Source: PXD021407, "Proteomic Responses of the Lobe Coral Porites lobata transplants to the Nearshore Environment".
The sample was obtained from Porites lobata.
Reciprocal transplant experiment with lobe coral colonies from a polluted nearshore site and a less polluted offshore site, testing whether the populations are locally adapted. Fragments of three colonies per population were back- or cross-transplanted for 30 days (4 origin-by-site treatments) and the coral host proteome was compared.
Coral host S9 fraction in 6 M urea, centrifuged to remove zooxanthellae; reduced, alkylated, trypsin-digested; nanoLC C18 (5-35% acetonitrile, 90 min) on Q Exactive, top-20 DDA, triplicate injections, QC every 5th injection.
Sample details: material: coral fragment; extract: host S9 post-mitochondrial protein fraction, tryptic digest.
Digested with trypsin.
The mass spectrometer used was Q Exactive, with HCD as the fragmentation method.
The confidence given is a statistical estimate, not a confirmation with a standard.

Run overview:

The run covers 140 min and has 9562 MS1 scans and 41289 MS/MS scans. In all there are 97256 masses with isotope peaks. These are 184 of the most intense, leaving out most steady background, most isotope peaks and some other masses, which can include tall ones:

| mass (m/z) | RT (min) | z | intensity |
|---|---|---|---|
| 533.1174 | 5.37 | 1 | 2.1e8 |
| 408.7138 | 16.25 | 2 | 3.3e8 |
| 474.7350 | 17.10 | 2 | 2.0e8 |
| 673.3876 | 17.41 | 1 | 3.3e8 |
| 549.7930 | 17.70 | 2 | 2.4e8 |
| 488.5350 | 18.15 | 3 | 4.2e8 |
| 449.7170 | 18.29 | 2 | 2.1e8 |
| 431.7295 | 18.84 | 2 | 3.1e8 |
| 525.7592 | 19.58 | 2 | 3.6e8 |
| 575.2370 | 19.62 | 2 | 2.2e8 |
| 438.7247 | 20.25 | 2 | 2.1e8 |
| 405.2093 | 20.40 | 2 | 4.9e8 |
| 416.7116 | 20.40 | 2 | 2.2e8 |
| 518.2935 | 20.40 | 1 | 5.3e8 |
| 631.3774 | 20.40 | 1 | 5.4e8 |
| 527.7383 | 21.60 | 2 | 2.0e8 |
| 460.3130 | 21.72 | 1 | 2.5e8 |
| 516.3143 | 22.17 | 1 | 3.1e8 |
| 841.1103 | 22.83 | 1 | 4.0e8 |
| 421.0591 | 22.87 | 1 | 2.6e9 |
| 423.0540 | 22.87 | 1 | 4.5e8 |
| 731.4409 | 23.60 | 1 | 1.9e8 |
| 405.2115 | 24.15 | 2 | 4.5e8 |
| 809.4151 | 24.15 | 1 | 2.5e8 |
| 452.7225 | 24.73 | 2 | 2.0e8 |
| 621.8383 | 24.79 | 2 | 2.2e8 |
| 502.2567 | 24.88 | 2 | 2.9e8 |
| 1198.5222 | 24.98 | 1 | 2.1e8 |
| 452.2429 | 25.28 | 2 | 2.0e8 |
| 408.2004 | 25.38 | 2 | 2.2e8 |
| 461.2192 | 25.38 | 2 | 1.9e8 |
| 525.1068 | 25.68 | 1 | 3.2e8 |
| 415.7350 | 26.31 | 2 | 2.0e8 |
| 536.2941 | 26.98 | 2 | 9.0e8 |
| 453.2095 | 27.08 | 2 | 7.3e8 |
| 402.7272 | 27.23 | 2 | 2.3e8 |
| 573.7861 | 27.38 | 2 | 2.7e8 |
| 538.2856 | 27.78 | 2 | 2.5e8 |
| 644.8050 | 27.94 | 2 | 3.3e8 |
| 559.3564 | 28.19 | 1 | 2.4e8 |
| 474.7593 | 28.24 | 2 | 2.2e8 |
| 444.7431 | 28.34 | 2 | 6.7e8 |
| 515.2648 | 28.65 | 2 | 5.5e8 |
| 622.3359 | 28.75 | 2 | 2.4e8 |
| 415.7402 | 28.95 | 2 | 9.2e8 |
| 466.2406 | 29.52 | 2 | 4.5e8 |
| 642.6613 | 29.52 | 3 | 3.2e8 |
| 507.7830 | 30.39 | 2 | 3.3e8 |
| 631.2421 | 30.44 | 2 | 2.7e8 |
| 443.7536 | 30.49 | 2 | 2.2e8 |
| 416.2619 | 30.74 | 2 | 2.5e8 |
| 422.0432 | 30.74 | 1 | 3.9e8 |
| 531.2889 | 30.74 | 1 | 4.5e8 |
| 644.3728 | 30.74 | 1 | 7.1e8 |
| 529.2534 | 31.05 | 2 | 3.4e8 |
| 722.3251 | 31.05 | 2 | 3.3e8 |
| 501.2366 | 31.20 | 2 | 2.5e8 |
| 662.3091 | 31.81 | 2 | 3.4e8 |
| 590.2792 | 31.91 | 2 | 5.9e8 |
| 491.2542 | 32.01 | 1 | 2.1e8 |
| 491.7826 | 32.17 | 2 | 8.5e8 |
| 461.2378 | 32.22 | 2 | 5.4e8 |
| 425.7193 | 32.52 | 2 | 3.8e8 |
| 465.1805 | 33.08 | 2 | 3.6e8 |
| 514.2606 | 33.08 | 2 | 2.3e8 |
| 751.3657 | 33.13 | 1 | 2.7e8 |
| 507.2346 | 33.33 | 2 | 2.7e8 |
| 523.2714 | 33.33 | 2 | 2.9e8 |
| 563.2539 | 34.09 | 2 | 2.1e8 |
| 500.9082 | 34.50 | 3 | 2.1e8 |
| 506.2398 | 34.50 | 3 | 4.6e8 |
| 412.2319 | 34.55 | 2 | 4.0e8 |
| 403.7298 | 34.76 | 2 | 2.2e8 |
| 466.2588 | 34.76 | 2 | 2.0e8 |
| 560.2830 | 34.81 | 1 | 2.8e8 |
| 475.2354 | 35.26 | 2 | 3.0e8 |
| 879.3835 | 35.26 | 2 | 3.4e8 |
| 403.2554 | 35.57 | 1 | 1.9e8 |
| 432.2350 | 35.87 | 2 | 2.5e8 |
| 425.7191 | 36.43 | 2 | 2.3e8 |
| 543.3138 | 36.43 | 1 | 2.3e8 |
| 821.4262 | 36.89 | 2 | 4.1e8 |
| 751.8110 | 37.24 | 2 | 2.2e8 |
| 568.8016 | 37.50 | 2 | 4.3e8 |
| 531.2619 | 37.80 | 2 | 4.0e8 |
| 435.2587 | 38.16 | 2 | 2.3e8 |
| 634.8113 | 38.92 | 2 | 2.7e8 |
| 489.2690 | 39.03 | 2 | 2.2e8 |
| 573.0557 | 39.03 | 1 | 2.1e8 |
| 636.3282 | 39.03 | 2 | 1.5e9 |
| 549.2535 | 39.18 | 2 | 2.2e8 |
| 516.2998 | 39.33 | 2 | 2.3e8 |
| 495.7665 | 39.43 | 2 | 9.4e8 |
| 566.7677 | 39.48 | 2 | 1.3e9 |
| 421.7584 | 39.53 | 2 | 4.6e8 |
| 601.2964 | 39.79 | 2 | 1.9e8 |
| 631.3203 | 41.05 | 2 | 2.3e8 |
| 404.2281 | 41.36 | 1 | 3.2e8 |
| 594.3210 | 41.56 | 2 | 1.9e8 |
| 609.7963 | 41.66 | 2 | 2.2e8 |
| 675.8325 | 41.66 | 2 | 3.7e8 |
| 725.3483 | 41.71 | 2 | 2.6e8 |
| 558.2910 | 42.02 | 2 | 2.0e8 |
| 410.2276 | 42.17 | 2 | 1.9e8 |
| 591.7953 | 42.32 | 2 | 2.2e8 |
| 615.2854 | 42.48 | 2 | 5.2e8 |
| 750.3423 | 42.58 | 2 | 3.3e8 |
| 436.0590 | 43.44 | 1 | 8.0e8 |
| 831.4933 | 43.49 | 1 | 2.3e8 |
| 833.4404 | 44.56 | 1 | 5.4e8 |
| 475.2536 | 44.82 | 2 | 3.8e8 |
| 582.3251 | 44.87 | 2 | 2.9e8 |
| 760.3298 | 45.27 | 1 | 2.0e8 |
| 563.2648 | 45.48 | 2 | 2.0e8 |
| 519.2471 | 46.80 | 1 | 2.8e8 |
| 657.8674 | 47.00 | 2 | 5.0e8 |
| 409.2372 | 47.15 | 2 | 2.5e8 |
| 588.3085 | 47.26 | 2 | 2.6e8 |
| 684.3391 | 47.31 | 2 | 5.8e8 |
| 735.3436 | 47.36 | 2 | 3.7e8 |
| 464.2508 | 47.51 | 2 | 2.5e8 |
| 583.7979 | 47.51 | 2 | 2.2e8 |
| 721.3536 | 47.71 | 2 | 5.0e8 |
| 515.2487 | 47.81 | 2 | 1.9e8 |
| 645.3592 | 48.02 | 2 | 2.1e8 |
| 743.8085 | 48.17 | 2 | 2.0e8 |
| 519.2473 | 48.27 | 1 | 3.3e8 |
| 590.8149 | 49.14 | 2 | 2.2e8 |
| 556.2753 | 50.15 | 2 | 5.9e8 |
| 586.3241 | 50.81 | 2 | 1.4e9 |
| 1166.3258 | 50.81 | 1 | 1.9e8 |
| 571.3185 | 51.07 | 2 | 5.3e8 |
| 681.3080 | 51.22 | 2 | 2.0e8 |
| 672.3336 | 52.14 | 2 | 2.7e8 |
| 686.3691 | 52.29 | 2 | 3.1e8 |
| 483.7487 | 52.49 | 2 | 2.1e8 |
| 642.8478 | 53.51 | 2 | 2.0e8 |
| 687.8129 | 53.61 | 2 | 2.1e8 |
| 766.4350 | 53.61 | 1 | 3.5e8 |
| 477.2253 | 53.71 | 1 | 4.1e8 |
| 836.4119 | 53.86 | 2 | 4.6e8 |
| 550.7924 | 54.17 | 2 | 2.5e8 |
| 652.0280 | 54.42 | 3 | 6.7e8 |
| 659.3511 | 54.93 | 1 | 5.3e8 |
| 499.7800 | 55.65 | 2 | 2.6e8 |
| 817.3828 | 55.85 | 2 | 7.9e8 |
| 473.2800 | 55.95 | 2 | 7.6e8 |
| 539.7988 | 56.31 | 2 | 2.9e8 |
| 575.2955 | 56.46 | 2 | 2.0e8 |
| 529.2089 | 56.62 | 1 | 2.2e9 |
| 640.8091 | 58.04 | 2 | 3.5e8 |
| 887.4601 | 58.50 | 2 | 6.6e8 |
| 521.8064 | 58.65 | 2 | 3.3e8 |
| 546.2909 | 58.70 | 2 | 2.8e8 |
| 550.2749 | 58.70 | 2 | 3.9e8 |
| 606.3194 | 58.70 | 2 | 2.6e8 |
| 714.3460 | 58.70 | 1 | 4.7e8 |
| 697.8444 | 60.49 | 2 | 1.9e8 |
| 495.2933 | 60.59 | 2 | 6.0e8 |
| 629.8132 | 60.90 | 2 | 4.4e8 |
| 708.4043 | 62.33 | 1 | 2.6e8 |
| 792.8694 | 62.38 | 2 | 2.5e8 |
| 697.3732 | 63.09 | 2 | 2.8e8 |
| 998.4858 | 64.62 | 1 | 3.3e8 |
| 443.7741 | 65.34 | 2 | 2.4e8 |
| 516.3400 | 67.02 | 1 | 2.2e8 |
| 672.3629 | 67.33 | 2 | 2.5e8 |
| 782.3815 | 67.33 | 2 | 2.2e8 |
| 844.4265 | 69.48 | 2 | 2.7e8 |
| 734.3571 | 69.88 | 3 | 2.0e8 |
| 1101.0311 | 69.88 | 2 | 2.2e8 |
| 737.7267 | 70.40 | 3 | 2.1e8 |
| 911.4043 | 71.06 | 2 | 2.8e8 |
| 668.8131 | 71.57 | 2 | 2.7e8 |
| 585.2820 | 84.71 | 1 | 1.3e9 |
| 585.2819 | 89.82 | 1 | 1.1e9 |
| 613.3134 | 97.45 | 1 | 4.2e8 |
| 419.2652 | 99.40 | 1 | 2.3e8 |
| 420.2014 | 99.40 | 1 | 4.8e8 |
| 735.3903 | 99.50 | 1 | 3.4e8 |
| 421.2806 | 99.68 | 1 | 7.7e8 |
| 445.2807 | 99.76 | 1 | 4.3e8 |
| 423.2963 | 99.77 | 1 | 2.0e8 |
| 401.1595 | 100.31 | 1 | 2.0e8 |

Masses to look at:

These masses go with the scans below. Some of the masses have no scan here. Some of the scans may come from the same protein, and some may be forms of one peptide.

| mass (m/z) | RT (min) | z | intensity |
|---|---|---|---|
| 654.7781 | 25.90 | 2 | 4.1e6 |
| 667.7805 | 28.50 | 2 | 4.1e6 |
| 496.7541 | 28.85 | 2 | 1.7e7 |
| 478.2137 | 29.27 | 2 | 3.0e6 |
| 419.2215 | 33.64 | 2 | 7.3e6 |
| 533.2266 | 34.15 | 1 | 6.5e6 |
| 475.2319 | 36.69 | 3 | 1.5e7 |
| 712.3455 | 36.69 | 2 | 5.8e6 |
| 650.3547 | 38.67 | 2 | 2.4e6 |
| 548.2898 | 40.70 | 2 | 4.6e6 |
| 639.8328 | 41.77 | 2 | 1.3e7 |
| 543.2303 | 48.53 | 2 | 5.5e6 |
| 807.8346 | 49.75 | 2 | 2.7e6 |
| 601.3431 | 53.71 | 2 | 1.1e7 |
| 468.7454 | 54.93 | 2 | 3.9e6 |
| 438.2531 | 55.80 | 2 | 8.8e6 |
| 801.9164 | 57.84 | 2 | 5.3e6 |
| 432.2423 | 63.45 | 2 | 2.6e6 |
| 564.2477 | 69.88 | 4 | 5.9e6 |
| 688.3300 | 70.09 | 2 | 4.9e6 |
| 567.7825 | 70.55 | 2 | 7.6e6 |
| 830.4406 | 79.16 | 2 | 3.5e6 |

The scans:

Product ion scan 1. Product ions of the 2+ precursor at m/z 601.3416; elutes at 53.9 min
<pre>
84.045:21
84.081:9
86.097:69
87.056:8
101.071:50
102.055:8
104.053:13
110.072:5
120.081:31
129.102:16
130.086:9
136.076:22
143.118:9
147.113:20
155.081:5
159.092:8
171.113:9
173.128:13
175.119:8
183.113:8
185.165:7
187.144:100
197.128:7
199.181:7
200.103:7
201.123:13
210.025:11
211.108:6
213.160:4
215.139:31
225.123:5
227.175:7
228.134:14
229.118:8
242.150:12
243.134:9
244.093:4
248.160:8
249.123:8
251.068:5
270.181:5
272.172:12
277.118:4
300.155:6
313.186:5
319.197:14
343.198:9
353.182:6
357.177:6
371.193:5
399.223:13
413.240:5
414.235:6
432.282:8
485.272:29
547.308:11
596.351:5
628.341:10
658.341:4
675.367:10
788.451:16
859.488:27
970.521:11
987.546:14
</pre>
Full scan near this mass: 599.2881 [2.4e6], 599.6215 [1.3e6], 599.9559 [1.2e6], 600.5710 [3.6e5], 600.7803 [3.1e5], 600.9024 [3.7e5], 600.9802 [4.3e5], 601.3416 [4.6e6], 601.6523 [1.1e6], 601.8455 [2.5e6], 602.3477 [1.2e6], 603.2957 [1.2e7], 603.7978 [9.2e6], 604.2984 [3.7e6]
Call: TLQALQDIATK [99%]
Fragment annotation:
mz,ion
84.045,Q-NH3 immonium
84.081,K-NH3 immonium
86.097,L/I immonium
101.071,Q immonium
129.102,y1-H2O
130.086,y1-NH3
147.113,y1
187.144,a2
197.128,b2-H2O
200.103,internal QA
201.123,internal DI-CO
215.139,b2
229.118,internal DI
242.150,internal LQ
244.093,internal QD
248.160,y2
300.155,internal DIA
313.186,internal LQA
319.197,y3
343.198,b3
357.177,internal LQD
414.235,b4
432.282,y4
485.272,y9-H2O++
547.308,y5
658.341,y6-NH3
675.367,y6
788.451,y7
859.488,y8
970.521,y9-NH3
987.546,y9

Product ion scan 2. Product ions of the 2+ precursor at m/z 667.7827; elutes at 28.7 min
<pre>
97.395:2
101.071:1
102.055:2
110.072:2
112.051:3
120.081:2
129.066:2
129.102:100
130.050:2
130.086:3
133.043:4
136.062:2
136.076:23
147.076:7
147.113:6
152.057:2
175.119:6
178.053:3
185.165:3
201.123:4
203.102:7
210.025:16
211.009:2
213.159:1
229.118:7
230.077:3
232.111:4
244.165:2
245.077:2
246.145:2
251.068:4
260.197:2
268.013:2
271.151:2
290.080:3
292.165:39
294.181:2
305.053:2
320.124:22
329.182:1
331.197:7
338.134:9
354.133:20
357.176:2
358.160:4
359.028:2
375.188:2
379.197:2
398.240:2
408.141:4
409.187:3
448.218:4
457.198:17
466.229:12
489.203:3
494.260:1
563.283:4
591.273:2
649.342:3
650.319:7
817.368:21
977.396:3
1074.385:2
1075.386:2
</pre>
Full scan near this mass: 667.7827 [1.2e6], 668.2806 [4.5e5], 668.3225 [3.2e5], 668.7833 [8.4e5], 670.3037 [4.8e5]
Call: LDEC(cam)PESEAER [90%]
Fragment annotation:
mz,ion
102.055,E immonium
133.043,C(cam) immonium
175.119,y1
201.123,a2
229.118,b2
358.160,b3
409.187,y7++
489.203,y8++
591.273,y5
817.368,y7
977.396,y8

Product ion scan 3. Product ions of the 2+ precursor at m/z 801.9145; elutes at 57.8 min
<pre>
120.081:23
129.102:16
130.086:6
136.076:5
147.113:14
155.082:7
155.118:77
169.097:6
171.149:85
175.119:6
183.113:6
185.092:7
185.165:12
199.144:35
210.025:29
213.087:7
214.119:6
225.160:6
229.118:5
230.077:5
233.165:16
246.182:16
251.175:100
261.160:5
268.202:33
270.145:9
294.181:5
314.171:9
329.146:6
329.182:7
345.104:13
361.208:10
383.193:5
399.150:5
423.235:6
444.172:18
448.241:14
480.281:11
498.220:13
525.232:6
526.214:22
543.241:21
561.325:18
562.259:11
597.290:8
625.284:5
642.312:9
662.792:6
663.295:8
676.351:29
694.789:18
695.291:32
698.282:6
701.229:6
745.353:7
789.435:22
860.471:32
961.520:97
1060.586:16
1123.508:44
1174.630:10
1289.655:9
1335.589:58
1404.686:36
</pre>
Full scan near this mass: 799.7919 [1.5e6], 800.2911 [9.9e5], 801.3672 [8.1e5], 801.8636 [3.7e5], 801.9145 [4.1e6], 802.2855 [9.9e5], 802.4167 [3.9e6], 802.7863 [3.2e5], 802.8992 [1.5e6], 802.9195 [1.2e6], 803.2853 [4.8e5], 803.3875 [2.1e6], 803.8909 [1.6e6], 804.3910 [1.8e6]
Call: VVDDNVTAIDLSDVK [99%]
Fragment annotation:
mz,ion
129.102,y1-H2O
130.086,y1-NH3
147.113,y1
171.149,a2
199.144,b2
214.119,internal NV
229.118,internal ID
230.077,internal DN
246.182,y2
314.171,b3
329.146,internal DNV
345.104,internal DDN
361.208,y3
444.172,internal VDDN
448.241,y4
525.232,b5-H2O
526.214,b5-NH3
543.241,b5
561.325,y5
625.284,b6-NH3
642.312,b6
676.351,y6
789.435,y7
860.471,y8
961.520,y9
1060.586,y10
1174.630,y11
1289.655,y12
1404.686,y13

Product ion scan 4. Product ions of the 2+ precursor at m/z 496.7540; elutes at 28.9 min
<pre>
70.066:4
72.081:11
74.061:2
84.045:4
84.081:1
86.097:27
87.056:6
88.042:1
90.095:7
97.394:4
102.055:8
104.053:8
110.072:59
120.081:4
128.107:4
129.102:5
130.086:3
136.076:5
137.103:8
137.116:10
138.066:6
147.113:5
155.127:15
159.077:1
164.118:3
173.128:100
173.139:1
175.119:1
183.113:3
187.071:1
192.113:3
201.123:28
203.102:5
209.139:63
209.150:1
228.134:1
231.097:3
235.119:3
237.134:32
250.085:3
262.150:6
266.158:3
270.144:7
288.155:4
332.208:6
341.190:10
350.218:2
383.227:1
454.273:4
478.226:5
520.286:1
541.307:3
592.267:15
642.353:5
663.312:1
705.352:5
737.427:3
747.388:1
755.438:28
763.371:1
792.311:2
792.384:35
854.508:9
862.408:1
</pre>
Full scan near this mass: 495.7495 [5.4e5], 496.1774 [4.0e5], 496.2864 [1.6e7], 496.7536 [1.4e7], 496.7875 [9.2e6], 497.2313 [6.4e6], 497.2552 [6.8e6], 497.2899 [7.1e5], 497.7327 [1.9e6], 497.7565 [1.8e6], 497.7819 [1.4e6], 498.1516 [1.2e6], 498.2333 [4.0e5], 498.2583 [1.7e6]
Call: SISINSESR [98%]
Fragment annotation:
mz,ion
84.045,E-H2O immonium
86.097,L/I immonium
87.056,N immonium
102.055,E immonium
173.128,a2
175.119,y1
183.113,b2-H2O
201.123,b2
262.150,y2
270.144,b3-H2O
288.155,b3
383.227,b4-H2O
478.226,y4
592.267,y5
705.352,y6
792.384,y7

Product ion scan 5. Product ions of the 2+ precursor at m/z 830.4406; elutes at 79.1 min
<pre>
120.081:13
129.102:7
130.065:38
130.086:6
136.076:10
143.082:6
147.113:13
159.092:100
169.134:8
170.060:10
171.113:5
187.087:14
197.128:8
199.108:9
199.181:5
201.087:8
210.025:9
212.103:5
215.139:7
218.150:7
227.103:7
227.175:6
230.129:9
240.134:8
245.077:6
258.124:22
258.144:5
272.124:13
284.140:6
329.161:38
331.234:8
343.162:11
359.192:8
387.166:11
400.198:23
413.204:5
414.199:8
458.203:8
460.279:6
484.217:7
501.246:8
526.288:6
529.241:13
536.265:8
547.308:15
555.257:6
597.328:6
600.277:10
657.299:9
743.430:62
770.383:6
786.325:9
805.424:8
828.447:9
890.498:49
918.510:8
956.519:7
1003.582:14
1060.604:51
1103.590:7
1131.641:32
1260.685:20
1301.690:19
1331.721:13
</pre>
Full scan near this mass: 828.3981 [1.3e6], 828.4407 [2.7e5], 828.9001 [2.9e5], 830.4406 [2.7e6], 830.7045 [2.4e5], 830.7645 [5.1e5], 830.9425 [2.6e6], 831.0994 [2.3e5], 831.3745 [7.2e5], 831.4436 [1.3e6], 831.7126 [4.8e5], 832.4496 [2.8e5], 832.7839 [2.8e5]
Call: AAWAEAGLFPVSELAK [99%]
Fragment annotation:
mz,ion
120.081,F immonium
129.102,y1-H2O
130.086,y1-NH3
143.082,b2
147.113,y1
159.092,W immonium
169.134,internal PV-CO
171.113,internal GL
197.128,internal PV
201.087,internal AE
218.150,y2
230.129,internal AW-CO
258.124,internal AW
272.124,internal AEA
329.161,b3
331.234,y3
387.166,internal WAE
400.198,b4
413.204,internal PVSE
458.203,internal AWAE
460.279,y4
501.246,a5
526.288,internal PVSEL
529.241,b5
547.308,y5
597.328,internal PVSELA
600.277,b6
657.299,b7
743.430,y7
770.383,b8
890.498,y8
1003.582,y9
1060.604,y10
1131.641,y11
1260.685,y12
1331.721,y13

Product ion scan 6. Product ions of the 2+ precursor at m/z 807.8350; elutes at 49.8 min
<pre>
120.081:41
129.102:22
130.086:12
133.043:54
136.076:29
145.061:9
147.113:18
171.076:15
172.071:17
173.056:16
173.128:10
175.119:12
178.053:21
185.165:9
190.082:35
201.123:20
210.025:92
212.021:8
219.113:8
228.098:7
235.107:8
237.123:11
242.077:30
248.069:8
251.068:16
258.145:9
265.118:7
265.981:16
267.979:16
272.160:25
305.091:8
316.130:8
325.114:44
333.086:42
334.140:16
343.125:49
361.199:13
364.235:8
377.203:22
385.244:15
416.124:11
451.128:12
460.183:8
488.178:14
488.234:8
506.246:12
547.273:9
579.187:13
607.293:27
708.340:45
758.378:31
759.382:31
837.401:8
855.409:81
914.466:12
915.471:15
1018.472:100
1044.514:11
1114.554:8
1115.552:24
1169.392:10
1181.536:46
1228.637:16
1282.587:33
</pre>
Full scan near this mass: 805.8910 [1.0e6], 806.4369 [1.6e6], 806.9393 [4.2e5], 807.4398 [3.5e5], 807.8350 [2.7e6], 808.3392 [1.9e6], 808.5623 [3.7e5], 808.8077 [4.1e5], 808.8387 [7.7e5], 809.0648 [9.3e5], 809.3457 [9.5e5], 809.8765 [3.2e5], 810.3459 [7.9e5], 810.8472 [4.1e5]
Call: DGC(cam)TYYFTTETEK [99%]
Fragment annotation:
mz,ion
120.081,F immonium
129.102,y1-H2O
130.086,y1-NH3
133.043,C(cam) immonium
136.076,Y immonium
145.061,a2
147.113,y1
173.056,b2
237.123,internal TY-CO
258.145,y2-H2O
265.118,internal TY
305.091,a3
333.086,b3
377.203,y3
416.124,b4-H2O
488.234,y4-H2O
506.246,y4
579.187,b5-H2O
607.293,y5
708.340,y6
837.401,y7-H2O
855.409,y7
1018.472,y8
1181.536,y9
1282.587,y10
Probably mixed in: TVAIIAEGVPEQQTR [z=2] - y1 175.119, b2 201.123, b3 272.160, b4 385.244, y6 758.378, y8 914.466, y10 1114.554

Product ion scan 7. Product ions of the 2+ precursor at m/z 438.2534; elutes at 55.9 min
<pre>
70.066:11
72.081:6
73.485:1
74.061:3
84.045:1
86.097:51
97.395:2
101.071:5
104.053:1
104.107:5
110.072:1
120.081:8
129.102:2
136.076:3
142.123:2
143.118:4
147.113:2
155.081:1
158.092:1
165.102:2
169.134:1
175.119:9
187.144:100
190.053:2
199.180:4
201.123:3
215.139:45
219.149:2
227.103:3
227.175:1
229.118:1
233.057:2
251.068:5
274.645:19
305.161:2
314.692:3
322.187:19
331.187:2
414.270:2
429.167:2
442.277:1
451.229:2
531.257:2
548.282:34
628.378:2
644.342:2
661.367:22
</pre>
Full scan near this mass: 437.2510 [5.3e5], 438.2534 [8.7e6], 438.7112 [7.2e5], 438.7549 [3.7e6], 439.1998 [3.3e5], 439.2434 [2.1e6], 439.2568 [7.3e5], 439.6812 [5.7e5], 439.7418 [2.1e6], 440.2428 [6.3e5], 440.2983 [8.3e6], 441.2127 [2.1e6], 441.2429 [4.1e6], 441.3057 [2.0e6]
Call: TILPEFR [98%]
Fragment annotation:
mz,ion
70.066,P immonium
74.061,a1
84.045,E-H2O immonium
86.097,L/I immonium
120.081,F immonium
158.092,y1-NH3
175.119,y1
187.144,a2
199.180,internal IL-CO
215.139,b2
227.103,internal PE
227.175,internal IL
274.645,y4++
305.161,y2-NH3
322.187,y2
331.187,y5++
451.229,y3
531.257,y4-NH3
548.282,y4
644.342,y5-NH3
661.367,y5

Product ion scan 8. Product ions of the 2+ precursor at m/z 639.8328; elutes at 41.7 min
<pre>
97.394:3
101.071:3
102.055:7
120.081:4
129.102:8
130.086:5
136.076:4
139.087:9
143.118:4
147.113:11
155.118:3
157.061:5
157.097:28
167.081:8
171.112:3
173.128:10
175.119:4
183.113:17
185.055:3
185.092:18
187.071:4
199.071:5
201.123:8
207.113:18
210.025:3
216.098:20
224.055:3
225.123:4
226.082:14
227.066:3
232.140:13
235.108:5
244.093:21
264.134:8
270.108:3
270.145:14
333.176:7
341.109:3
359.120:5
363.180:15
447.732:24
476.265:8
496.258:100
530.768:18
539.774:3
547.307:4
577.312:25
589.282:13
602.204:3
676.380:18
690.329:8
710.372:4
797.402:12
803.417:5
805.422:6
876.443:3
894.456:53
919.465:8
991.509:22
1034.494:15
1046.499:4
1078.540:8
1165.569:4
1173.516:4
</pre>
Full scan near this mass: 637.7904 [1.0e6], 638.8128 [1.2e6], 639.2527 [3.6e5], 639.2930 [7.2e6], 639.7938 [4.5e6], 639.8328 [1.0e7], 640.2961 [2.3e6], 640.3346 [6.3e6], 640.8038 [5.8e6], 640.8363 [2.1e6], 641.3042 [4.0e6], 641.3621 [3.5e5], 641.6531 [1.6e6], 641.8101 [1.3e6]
Call: LSSPPSYTIGEK [99%]
Fragment annotation:
mz,ion
102.055,E immonium
129.102,y1-H2O
130.086,y1-NH3
136.076,Y immonium
143.118,internal IG-CO
147.113,y1
157.097,internal SP-CO
167.081,internal SP-H2O
171.112,internal IG
173.128,a2
183.113,b2-H2O
185.092,internal SP
187.071,internal GE
201.123,b2
270.145,b3-H2O
333.176,y3
447.732,y8++
496.258,y9++
530.768,y10-H2O++
539.774,y10++
547.307,y5
710.372,y6
797.402,y7
876.443,y8-H2O
894.456,y8
991.509,y9
1078.540,y10
1165.569,y11
Probably mixed in: NEDNEVTIMGR [z=2] - y1 175.119, y2 232.140, b2 244.093, b3 359.120, y3 363.180, y4 476.265, y5 577.312, b5 602.204, y6 676.380, y7 805.422, y8 919.465, y9 1034.494

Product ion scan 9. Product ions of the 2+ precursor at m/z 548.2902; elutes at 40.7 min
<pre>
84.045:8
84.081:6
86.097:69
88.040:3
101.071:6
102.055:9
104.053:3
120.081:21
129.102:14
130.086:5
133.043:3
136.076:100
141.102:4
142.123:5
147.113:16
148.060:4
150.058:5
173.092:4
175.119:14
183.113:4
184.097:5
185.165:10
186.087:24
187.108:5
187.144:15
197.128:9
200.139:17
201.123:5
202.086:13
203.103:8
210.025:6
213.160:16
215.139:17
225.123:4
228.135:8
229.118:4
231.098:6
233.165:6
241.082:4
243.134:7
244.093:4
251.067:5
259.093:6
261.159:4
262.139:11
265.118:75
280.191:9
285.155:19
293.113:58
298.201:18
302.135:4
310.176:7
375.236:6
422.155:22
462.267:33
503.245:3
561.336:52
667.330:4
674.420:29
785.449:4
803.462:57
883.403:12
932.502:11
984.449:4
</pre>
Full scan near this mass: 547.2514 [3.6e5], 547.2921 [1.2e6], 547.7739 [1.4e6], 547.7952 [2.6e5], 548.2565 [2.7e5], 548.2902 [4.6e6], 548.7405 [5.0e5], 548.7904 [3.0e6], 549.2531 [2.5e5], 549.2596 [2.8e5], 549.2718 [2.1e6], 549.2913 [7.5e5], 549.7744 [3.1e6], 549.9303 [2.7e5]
Call: YEEIVSTVR [99%]
Fragment annotation:
mz,ion
84.045,E-H2O immonium
86.097,L/I immonium
102.055,E immonium
136.076,Y immonium
175.119,y1
183.113,internal TV-H2O
185.165,internal IV-CO
187.108,internal VS
201.123,internal TV
213.160,internal IV
215.139,internal EI-CO
225.123,internal EI-H2O
231.098,internal EE-CO
241.082,internal EE-H2O
243.134,internal EI
259.093,internal EE
265.118,a2
293.113,b2
375.236,y3
422.155,b3
462.267,y4
561.336,y5
674.420,y6
785.449,y7-H2O
803.462,y7
932.502,y8

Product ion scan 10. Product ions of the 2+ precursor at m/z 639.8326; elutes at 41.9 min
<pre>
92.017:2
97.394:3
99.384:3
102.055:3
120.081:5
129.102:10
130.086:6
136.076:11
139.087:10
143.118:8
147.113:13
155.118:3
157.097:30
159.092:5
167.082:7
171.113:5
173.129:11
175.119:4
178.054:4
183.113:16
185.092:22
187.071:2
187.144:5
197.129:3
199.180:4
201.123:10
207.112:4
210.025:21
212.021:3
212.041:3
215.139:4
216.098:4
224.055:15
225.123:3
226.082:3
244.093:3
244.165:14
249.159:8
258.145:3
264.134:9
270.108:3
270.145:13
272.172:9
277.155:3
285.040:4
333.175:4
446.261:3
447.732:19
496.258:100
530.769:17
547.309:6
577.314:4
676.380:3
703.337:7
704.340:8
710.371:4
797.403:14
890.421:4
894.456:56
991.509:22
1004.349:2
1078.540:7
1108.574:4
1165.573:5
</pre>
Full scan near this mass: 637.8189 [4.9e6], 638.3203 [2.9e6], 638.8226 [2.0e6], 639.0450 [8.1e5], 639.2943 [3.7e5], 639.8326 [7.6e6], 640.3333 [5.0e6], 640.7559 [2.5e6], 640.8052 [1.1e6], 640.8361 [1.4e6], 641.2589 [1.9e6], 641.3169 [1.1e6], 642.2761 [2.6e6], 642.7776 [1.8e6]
The same precursor as scan 8 and at about the same time. The peaks in common include scan 8's y6, y7, y8, y8++, y9, y9++, y10 and y11.
Call: LSSPPSYTIGEK [99%]
Fragment annotation:
mz,ion
102.055,E immonium
129.102,y1-H2O
130.086,y1-NH3
136.076,Y immonium
143.118,internal IG-CO
147.113,y1
157.097,internal SP-CO
167.082,internal SP-H2O
171.113,internal IG
173.129,a2
183.113,b2-H2O
185.092,internal SP
187.071,internal GE
187.144,internal TI-CO
197.129,internal TI-H2O
201.123,b2
215.139,internal TI
258.145,y2-H2O
270.145,b3-H2O
333.175,y3
446.261,y4
447.732,y8++
496.258,y9++
530.769,y10-H2O++
547.309,y5
710.371,y6
797.403,y7
894.456,y8
991.509,y9
1078.540,y10
1165.573,y11

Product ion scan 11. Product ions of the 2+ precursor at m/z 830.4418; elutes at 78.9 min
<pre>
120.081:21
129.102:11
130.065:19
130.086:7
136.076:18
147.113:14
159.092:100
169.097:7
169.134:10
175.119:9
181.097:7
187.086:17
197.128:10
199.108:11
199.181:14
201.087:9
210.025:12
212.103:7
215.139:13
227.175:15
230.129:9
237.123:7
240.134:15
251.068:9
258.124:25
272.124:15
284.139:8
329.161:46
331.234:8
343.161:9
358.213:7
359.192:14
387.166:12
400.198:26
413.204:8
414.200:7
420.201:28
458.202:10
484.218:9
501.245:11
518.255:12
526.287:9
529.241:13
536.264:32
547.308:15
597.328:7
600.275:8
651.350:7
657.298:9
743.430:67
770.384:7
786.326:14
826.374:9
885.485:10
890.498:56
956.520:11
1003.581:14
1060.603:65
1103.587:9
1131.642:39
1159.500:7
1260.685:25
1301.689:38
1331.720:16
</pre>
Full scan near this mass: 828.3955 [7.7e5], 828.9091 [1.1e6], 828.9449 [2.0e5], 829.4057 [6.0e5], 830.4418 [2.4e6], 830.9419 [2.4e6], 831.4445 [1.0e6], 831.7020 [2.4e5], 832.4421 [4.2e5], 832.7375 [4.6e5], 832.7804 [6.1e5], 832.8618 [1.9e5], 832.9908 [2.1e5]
Same precursor as scan 5 and at about the same time. Recurring here: scan 5's y5, y7, y8, y9, y10, y11, y12 and y13.
Call: AAWAEAGLFPVSELAK [99%]
Fragment annotation:
mz,ion
120.081,F immonium
129.102,y1-H2O
130.086,y1-NH3
147.113,y1
159.092,W immonium
169.134,internal PV-CO
197.128,internal PV
201.087,internal AE
230.129,internal AW-CO
258.124,internal AW
272.124,internal AEA
329.161,b3
331.234,y3
358.213,internal LFP
387.166,internal WAE
400.198,b4
413.204,internal PVSE
458.202,internal AWAE
501.245,a5
526.287,internal PVSEL
529.241,b5
547.308,y5
597.328,internal PVSELA
600.275,b6
657.298,b7
743.430,y7
770.384,b8
890.498,y8
1003.581,y9
1060.603,y10
1131.642,y11
1260.685,y12
1331.720,y13

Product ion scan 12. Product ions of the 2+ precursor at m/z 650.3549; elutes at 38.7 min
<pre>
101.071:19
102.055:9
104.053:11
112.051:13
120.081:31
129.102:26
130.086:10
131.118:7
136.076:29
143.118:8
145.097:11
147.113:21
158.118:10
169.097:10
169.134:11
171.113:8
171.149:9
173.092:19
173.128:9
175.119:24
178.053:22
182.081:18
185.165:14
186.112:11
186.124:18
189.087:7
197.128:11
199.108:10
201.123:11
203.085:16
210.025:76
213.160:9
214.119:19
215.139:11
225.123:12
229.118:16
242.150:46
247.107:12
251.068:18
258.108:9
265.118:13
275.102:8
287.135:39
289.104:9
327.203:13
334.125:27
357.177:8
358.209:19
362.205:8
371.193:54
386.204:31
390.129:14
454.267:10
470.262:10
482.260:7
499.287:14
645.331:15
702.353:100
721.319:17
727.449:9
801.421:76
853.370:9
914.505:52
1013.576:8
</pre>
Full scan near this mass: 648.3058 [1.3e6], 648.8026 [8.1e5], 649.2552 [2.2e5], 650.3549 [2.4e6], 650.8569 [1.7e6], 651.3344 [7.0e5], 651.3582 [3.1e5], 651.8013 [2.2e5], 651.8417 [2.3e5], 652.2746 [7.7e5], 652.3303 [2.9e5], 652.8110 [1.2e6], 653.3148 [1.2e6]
Call: TANVLVGGGEVQR [99%]
Fragment annotation:
mz,ion
101.071,Q immonium
102.055,E immonium
145.097,a2
173.092,b2
175.119,y1
214.119,internal VGG
287.135,b3
327.203,internal NVL
357.177,internal EVQ
358.209,a4
386.204,b4
482.260,b5-NH3
499.287,b5
645.331,y6
702.353,y7
801.421,y8
914.505,y9
1013.576,y10

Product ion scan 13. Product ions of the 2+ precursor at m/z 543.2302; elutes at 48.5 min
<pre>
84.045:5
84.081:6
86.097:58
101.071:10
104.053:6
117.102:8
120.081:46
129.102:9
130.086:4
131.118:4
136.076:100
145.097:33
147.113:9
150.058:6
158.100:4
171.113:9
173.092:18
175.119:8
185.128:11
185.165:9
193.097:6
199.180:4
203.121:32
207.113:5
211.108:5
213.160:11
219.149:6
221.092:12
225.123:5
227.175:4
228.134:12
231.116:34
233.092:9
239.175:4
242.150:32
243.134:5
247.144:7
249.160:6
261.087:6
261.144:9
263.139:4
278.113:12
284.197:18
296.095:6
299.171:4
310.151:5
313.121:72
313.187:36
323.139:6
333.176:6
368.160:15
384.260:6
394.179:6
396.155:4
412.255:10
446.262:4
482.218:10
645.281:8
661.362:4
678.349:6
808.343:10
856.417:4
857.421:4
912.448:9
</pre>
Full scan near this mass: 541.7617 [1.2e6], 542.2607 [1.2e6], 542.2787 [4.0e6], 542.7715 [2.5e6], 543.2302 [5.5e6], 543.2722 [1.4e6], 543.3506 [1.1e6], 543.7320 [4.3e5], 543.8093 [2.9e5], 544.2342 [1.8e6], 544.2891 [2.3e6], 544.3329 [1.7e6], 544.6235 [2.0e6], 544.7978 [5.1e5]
Call: no confident match

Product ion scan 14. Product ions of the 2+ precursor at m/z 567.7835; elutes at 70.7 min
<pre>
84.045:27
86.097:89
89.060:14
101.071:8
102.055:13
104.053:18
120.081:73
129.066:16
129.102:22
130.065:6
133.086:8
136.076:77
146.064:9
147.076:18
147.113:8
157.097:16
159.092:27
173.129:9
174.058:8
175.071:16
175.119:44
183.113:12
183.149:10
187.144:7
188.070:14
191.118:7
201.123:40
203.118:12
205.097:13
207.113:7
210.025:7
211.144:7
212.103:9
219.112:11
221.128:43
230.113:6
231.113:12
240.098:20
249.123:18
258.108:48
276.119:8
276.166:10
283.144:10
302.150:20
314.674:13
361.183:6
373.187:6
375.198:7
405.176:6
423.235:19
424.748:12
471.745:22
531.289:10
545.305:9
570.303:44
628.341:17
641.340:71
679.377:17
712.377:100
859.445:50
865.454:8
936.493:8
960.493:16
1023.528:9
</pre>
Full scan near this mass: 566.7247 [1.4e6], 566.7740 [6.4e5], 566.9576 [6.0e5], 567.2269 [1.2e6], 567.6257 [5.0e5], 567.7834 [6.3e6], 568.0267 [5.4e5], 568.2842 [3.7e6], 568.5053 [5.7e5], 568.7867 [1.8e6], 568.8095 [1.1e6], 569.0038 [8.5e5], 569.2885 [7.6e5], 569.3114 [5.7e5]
Call: SSTFAAFFTR [99%]
Fragment annotation:
mz,ion
120.081,F immonium
147.076,a2
175.071,b2
175.119,y1
191.118,internal FA-CO
219.112,internal FA
221.128,internal TF-CO
231.113,internal TF-H2O
249.123,internal TF
258.108,b3-H2O
276.119,b3
276.166,y2
405.176,b4-H2O
423.235,y3
471.745,y8-H2O++
570.303,y4
641.340,y5
712.377,y6
859.445,y7
960.493,y8

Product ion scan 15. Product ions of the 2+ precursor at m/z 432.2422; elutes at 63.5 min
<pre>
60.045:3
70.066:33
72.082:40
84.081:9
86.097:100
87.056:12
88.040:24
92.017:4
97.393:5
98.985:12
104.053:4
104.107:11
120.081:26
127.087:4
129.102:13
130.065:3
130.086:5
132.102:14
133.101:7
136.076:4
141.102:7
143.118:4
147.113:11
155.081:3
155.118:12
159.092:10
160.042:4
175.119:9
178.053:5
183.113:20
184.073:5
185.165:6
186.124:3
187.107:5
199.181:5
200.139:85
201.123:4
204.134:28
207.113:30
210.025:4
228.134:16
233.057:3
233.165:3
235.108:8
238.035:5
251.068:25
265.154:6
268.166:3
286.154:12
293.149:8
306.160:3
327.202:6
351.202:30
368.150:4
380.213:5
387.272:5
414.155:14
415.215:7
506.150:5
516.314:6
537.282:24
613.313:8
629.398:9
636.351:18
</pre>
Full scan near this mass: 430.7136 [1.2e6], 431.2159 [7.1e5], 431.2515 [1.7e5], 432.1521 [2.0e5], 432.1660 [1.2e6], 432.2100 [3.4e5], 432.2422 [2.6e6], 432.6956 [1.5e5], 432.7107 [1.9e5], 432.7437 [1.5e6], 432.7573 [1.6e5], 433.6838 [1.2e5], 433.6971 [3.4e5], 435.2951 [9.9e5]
Call: NLVWFGK [85%] or anything else [15%]
Fragment annotation:
mz,ion
72.082,V immonium
84.081,K-NH3 immonium
86.097,L/I immonium
87.056,a1
120.081,F immonium
129.102,y1-H2O
130.086,y1-NH3
147.113,y1
159.092,W immonium
186.124,y2-H2O
187.107,y2-NH3
200.139,a2
204.134,y2
228.134,b2
286.154,internal VW
327.202,b3
351.202,y3
537.282,y4
636.351,y5

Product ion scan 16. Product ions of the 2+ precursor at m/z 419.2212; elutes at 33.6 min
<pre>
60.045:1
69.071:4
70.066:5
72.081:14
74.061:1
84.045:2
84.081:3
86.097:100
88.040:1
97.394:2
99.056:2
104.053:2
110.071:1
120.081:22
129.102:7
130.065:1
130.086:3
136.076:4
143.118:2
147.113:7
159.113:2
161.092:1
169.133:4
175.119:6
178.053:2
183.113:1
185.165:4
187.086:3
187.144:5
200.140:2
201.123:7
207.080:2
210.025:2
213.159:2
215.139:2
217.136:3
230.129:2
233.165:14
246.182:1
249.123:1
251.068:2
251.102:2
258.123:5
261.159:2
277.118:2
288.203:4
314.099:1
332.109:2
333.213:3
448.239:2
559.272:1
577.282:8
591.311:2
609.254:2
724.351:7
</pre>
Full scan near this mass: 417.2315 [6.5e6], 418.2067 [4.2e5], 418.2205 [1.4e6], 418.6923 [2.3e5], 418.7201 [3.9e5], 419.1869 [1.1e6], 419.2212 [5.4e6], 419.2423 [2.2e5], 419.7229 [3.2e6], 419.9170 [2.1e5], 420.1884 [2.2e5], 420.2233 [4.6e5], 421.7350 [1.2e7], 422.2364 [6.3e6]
Call: IFEDSVK [95%] or LFDEVSK [5%]
Fragment annotation (best match):
mz,ion
60.045,S immonium
72.081,V immonium
84.045,E-H2O immonium
84.081,K-NH3 immonium
86.097,L/I immonium
88.040,D immonium
120.081,F immonium
129.102,y1-H2O
130.086,y1-NH3
147.113,y1
233.165,a2
246.182,y2
249.123,internal FE-CO
261.159,b2
277.118,internal FE
314.099,internal EDS-H2O
332.109,internal EDS
333.213,y3
448.239,y4
559.272,y5-H2O
577.282,y5
724.351,y6

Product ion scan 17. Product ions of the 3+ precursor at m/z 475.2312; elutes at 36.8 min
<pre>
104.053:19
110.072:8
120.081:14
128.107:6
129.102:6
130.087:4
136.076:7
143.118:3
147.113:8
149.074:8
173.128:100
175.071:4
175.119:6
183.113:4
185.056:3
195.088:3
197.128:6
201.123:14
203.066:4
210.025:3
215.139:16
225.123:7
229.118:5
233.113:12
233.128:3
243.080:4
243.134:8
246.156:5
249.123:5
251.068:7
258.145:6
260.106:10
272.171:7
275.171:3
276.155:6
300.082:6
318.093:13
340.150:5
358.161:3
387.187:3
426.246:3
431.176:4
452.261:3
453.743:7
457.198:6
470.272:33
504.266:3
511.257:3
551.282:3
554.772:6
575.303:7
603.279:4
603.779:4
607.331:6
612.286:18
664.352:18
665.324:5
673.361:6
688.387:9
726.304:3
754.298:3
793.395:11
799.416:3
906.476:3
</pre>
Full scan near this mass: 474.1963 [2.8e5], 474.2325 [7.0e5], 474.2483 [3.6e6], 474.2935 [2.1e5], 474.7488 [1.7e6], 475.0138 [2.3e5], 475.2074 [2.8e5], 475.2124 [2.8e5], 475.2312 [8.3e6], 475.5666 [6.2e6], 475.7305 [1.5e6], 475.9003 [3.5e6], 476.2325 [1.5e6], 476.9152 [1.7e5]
Call: SIDSDLEGHPTPR [99%]
Fragment annotation:
mz,ion
110.072,H immonium
173.128,a2
175.071,internal DS-CO
175.119,y1
183.113,b2-H2O
185.056,internal DS-H2O
195.088,internal GH
201.123,b2
203.066,internal DS
215.139,internal LE-CO
225.123,internal LE-H2O
229.118,internal ID
243.134,internal LE
272.171,y2
300.082,internal DSD-H2O
318.093,internal DSD
340.150,internal DLE-H2O
358.161,internal DLE
431.176,internal IDSD
452.261,y4-H2O
453.743,y8++
470.272,y4
511.257,y9++
554.772,y10++
603.279,y11-H2O++
603.779,y11-NH3++
607.331,y5
612.286,y11++
664.352,y6
793.395,y7
906.476,y8

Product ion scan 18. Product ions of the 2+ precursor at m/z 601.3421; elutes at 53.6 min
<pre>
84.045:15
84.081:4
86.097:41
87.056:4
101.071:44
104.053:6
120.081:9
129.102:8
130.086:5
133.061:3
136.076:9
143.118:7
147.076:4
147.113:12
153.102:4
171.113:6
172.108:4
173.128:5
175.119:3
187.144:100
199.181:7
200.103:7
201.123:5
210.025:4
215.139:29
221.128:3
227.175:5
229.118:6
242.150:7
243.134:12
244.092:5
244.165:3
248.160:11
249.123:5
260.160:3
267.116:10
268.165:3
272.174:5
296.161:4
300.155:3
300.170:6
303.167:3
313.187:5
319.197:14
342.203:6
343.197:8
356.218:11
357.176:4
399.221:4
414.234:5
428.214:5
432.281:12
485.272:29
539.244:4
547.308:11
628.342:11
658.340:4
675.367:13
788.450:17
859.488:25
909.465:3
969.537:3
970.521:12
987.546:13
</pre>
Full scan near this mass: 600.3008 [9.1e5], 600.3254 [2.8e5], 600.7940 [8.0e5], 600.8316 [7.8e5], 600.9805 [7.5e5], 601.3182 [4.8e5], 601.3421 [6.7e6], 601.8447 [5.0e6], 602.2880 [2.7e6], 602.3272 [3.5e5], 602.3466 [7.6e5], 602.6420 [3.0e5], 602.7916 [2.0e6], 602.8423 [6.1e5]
The same precursor as scan 1 and at about the same time. Shared peaks include scan 1's y2, y3, y4, y5, y6, y7, y8 and y9.
Call: TLQALQDIATK [99%]
Fragment annotation:
mz,ion
84.045,Q-NH3 immonium
84.081,K-NH3 immonium
86.097,L/I immonium
101.071,Q immonium
129.102,y1-H2O
130.086,y1-NH3
147.113,y1
172.108,internal QA-CO
187.144,a2
200.103,internal QA
201.123,internal DI-CO
215.139,b2
229.118,internal DI
242.150,internal LQ
244.092,internal QD
248.160,y2
300.155,internal DIA
313.187,internal LQA
319.197,y3
343.197,b3
357.176,internal LQD
414.234,b4
428.214,internal ALQD
432.281,y4
485.272,y9-H2O++
547.308,y5
658.340,y6-NH3
675.367,y6
788.450,y7
859.488,y8
969.537,y9-H2O
970.521,y9-NH3
987.546,y9

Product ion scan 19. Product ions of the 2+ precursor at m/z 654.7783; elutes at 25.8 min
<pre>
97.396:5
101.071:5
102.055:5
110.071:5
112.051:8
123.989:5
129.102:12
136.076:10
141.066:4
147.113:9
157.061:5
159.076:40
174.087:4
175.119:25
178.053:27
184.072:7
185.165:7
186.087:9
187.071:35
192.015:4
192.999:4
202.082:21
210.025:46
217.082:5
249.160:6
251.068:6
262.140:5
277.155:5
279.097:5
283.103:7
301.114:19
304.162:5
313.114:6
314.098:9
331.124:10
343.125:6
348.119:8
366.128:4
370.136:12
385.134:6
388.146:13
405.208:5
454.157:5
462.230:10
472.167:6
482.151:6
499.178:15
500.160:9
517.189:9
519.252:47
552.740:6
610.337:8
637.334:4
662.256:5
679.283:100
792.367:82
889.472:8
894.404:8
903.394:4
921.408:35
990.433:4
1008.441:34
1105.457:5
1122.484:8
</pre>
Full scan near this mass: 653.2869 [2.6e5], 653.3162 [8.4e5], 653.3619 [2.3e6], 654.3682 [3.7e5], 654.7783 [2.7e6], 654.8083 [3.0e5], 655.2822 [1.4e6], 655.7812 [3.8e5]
Call: DANSEIC(cam)GGTER [99%]
Fragment annotation:
mz,ion
102.055,E immonium
159.076,a2
174.087,internal NS-CO
175.119,y1
184.072,internal NS-H2O
186.087,internal AN
187.071,b2
202.082,internal NS
217.082,internal SE
283.103,b3-H2O
301.114,b3
304.162,y2
313.114,internal NSE-H2O
331.124,internal NSE
370.136,b4-H2O
388.146,b4
405.208,y3
462.230,y4
499.178,b5-H2O
500.160,b5-NH3
517.189,b5
519.252,y5
552.740,y10-H2O++
662.256,y6-NH3
679.283,y6
792.367,y7
903.394,y8-H2O
921.408,y8
990.433,y9-H2O
1008.441,y9
1105.457,y10-NH3
1122.484,y10

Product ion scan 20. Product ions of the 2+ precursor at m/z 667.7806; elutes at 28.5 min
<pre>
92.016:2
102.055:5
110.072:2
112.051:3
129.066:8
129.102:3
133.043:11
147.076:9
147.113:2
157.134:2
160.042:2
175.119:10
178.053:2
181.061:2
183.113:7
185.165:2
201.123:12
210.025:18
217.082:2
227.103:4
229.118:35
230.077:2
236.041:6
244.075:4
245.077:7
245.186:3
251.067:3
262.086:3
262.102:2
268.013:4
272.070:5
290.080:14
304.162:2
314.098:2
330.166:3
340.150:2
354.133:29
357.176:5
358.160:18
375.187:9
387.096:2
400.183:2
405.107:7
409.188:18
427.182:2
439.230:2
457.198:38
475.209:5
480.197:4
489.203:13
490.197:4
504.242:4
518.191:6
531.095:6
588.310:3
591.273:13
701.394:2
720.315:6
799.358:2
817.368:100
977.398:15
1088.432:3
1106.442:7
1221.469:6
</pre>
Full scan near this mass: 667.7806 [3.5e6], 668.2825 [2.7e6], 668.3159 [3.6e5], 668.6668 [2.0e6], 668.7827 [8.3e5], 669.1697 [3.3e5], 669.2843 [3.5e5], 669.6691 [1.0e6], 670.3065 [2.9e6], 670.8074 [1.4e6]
Same precursor as scan 2 and at about the same time. Shared peaks include that scan's b2, b3, y1, y5, y7, y7++, y8 and y8++.
Call: LDEC(cam)PESEAER [99%]
Fragment annotation:
mz,ion
102.055,E immonium
133.043,C(cam) immonium
175.119,y1
201.123,a2
217.082,internal ES
227.103,internal PE
229.118,b2
245.077,internal DE
262.086,internal EC(cam)-CO
272.070,internal EC(cam)-H2O
290.080,internal EC(cam)
304.162,y2
330.166,a3
340.150,b3-H2O
358.160,b3
387.096,internal DEC(cam)-H2O
400.183,y7-H2O++
405.107,internal DEC(cam)
409.188,y7++
480.197,y8-H2O++
489.203,y8++
490.197,a4
504.242,y4
518.191,b4
591.273,y5
720.315,y6
799.358,y7-H2O
817.368,y7
977.398,y8
1088.432,y9-H2O
1106.442,y9
1221.469,y10

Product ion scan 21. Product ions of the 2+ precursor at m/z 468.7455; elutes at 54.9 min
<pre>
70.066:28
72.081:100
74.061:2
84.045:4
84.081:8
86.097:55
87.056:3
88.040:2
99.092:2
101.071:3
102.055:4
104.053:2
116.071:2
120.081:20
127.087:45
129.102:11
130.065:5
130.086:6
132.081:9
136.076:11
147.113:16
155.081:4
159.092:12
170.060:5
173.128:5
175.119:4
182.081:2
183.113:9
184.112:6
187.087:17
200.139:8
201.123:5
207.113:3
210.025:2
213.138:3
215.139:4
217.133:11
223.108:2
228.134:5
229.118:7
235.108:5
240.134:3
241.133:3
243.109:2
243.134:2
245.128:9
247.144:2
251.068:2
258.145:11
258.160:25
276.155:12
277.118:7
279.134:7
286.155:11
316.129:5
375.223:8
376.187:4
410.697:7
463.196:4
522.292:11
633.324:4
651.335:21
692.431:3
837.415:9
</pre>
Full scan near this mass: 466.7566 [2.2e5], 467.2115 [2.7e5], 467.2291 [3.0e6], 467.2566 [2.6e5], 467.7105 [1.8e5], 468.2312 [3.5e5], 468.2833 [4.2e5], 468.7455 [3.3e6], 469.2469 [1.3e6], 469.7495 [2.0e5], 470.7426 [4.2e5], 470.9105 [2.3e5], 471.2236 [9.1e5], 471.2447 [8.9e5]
Call: VWEFVEK [99%]
Fragment annotation:
mz,ion
72.081,V immonium
84.045,E-H2O immonium
84.081,K-NH3 immonium
102.055,E immonium
120.081,F immonium
129.102,y1-H2O
130.086,y1-NH3
147.113,y1
159.092,W immonium
201.123,internal VE-CO
229.118,internal VE
247.144,internal FV
258.145,y2-H2O
258.160,a2
276.155,y2
277.118,internal EF
286.155,b2
316.129,internal WE
375.223,y3
376.187,internal EFV
410.697,y6-NH3++
463.196,internal WEF
522.292,y4
633.324,y5-H2O
651.335,y5
837.415,y6

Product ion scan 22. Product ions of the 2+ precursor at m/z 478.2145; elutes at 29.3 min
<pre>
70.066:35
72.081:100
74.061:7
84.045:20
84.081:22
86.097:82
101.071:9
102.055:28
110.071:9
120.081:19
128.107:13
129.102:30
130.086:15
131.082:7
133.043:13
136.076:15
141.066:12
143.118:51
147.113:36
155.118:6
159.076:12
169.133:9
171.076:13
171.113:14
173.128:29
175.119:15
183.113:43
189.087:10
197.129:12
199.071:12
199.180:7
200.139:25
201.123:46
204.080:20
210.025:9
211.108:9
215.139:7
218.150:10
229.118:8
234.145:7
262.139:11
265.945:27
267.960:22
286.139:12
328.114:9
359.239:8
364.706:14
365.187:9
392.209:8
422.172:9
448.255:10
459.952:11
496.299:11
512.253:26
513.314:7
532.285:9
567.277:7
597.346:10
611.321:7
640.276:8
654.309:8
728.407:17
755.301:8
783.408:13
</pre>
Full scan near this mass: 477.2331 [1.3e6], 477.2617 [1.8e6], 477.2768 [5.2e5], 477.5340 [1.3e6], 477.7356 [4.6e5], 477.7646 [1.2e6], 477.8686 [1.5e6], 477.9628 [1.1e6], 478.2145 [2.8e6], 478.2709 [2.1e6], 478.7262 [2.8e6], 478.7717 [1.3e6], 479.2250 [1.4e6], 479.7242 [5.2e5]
Call: VTDAFC(cam)DK [98%]
Fragment annotation:
mz,ion
72.081,V immonium
74.061,T immonium
84.081,K-NH3 immonium
120.081,F immonium
129.102,y1-H2O
130.086,y1-NH3
133.043,C(cam) immonium
147.113,y1
173.128,a2
183.113,b2-H2O
201.123,b2
262.139,y2
422.172,y3
640.276,y5
755.301,y6

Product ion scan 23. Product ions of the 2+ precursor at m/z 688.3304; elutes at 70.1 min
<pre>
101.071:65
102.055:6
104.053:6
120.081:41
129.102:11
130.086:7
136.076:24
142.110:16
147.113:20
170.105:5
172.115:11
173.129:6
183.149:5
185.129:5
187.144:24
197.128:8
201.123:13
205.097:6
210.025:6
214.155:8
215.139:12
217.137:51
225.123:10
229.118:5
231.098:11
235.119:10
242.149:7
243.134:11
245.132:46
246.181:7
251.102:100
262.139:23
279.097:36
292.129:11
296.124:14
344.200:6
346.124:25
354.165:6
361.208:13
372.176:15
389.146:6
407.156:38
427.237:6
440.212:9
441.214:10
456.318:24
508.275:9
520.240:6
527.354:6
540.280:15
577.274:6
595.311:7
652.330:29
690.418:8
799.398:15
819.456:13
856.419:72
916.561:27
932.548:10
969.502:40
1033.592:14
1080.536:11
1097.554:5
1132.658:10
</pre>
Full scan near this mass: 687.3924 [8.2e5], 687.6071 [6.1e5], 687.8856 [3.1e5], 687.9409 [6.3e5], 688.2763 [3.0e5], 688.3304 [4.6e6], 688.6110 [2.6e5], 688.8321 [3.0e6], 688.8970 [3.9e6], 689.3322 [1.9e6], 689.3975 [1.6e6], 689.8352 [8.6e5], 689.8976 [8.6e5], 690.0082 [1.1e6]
Call: DYQLGFGSFVDK [99%]
Fragment annotation:
mz,ion
101.071,Q immonium
120.081,F immonium
129.102,y1-H2O
130.086,y1-NH3
136.076,Y immonium
147.113,y1
205.097,internal GF
214.155,internal QL-CO
242.149,internal QL
251.102,a2
262.139,y2
279.097,b2
292.129,internal YQ
361.208,y3
389.146,b3-H2O
407.156,b3
508.275,y4
520.240,b4
540.280,y10-H2O++
595.311,y5
652.330,y6
799.398,y7
856.419,y8
969.502,y9
1080.536,y10-NH3
1097.554,y10
Probably mixed in: MIVTLEYAPIVK [z=2] - b2 245.132, y2 246.181, b3 344.200, y4 456.318, y5 527.354, y6 690.418, y7 819.456, y8 932.548, y9 1033.592, y10 1132.658

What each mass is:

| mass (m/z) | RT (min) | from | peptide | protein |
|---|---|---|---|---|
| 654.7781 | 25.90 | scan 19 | DANSEIC(cam)GGTER | Integrin beta (A0ABN8NXJ0) |
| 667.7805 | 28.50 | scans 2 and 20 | LDEC(cam)PESEAER | Integrin beta (A0ABN8NXJ0) |
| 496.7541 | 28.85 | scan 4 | SISINSESR | Uncharacterized protein (A0ABN8MXV8) |
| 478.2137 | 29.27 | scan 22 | VTDAFC(cam)DK | Uncharacterized protein (A0ABN8MXV8) |
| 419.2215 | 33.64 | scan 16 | IFEDSVK | Integrin beta (A0ABN8NXJ0) |
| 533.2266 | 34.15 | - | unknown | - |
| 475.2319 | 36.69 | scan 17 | SIDSDLEGHPTPR | Transketolase (A0ABN8RHD4) |
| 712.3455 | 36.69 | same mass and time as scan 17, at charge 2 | SIDSDLEGHPTPR | Transketolase (A0ABN8RHD4) |
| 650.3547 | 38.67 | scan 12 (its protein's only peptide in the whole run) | TANVLVGGGEVQR | medium-chain acyl-CoA ligase (A0ABN8NNM2) (rests on one peptide) |
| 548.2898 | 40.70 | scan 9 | YEEIVSTVR | Integrin beta (A0ABN8NXJ0) |
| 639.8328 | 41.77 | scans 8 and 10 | LSSPPSYTIGEK | Transketolase (A0ABN8RHD4) |
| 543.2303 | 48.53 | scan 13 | unknown | - |
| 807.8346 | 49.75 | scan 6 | DGC(cam)TYYFTTETEK | Integrin beta (A0ABN8NXJ0) |
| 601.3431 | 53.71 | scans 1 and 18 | TLQALQDIATK | Transketolase (A0ABN8RHD4) |
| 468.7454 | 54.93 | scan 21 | VWEFVEK | Dehydrogenase/reductase SDR family member 12 (A0ABN8N573) |
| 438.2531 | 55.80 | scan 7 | TILPEFR | Uncharacterized protein (A0ABN8MXV8) |
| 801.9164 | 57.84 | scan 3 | VVDDNVTAIDLSDVK | Transketolase (A0ABN8RHD4) |
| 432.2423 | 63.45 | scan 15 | NLVWFGK | Dehydrogenase/reductase SDR family member 12 (A0ABN8N573) |
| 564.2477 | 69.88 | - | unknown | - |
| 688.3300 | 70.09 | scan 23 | DYQLGFGSFVDK | Integrin beta (A0ABN8NXJ0) |
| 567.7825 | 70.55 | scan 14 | SSTFAAFFTR | Transketolase (A0ABN8RHD4) |
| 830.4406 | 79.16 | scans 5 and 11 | AAWAEAGLFPVSELAK | Transketolase (A0ABN8RHD4) |

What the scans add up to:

- Scans 1, 3, 5, 8, 10, 11, 14, 17 and 18: 6 peptides of Transketolase (PLOB_00019226, A0ABN8RHD4). These scans cover residues 12-22, 85-100, 103-115, 294-320 and 392-401 of its 625 residues.
- Scans 2, 6, 9, 16, 19, 20 and 23: 6 peptides of Integrin beta (PLOB_00028433, A0ABN8NXJ0). These scans cover residues 153-164, 202-208, 352-360, 406-416, 584-595 and 687-699 of its 793 residues.
- Scans 4, 7 and 22: 3 peptides of Uncharacterized protein (PLOB_00039253, A0ABN8MXV8). These scans cover residues 106-113, 175-181 and 303-311 of its 392 residues.
- Scans 15 and 21: 2 peptides of Dehydrogenase/reductase SDR family member 12 (PLOB_00002797, A0ABN8N573). These scans cover residues 6-12 and 106-112 of its 318 residues.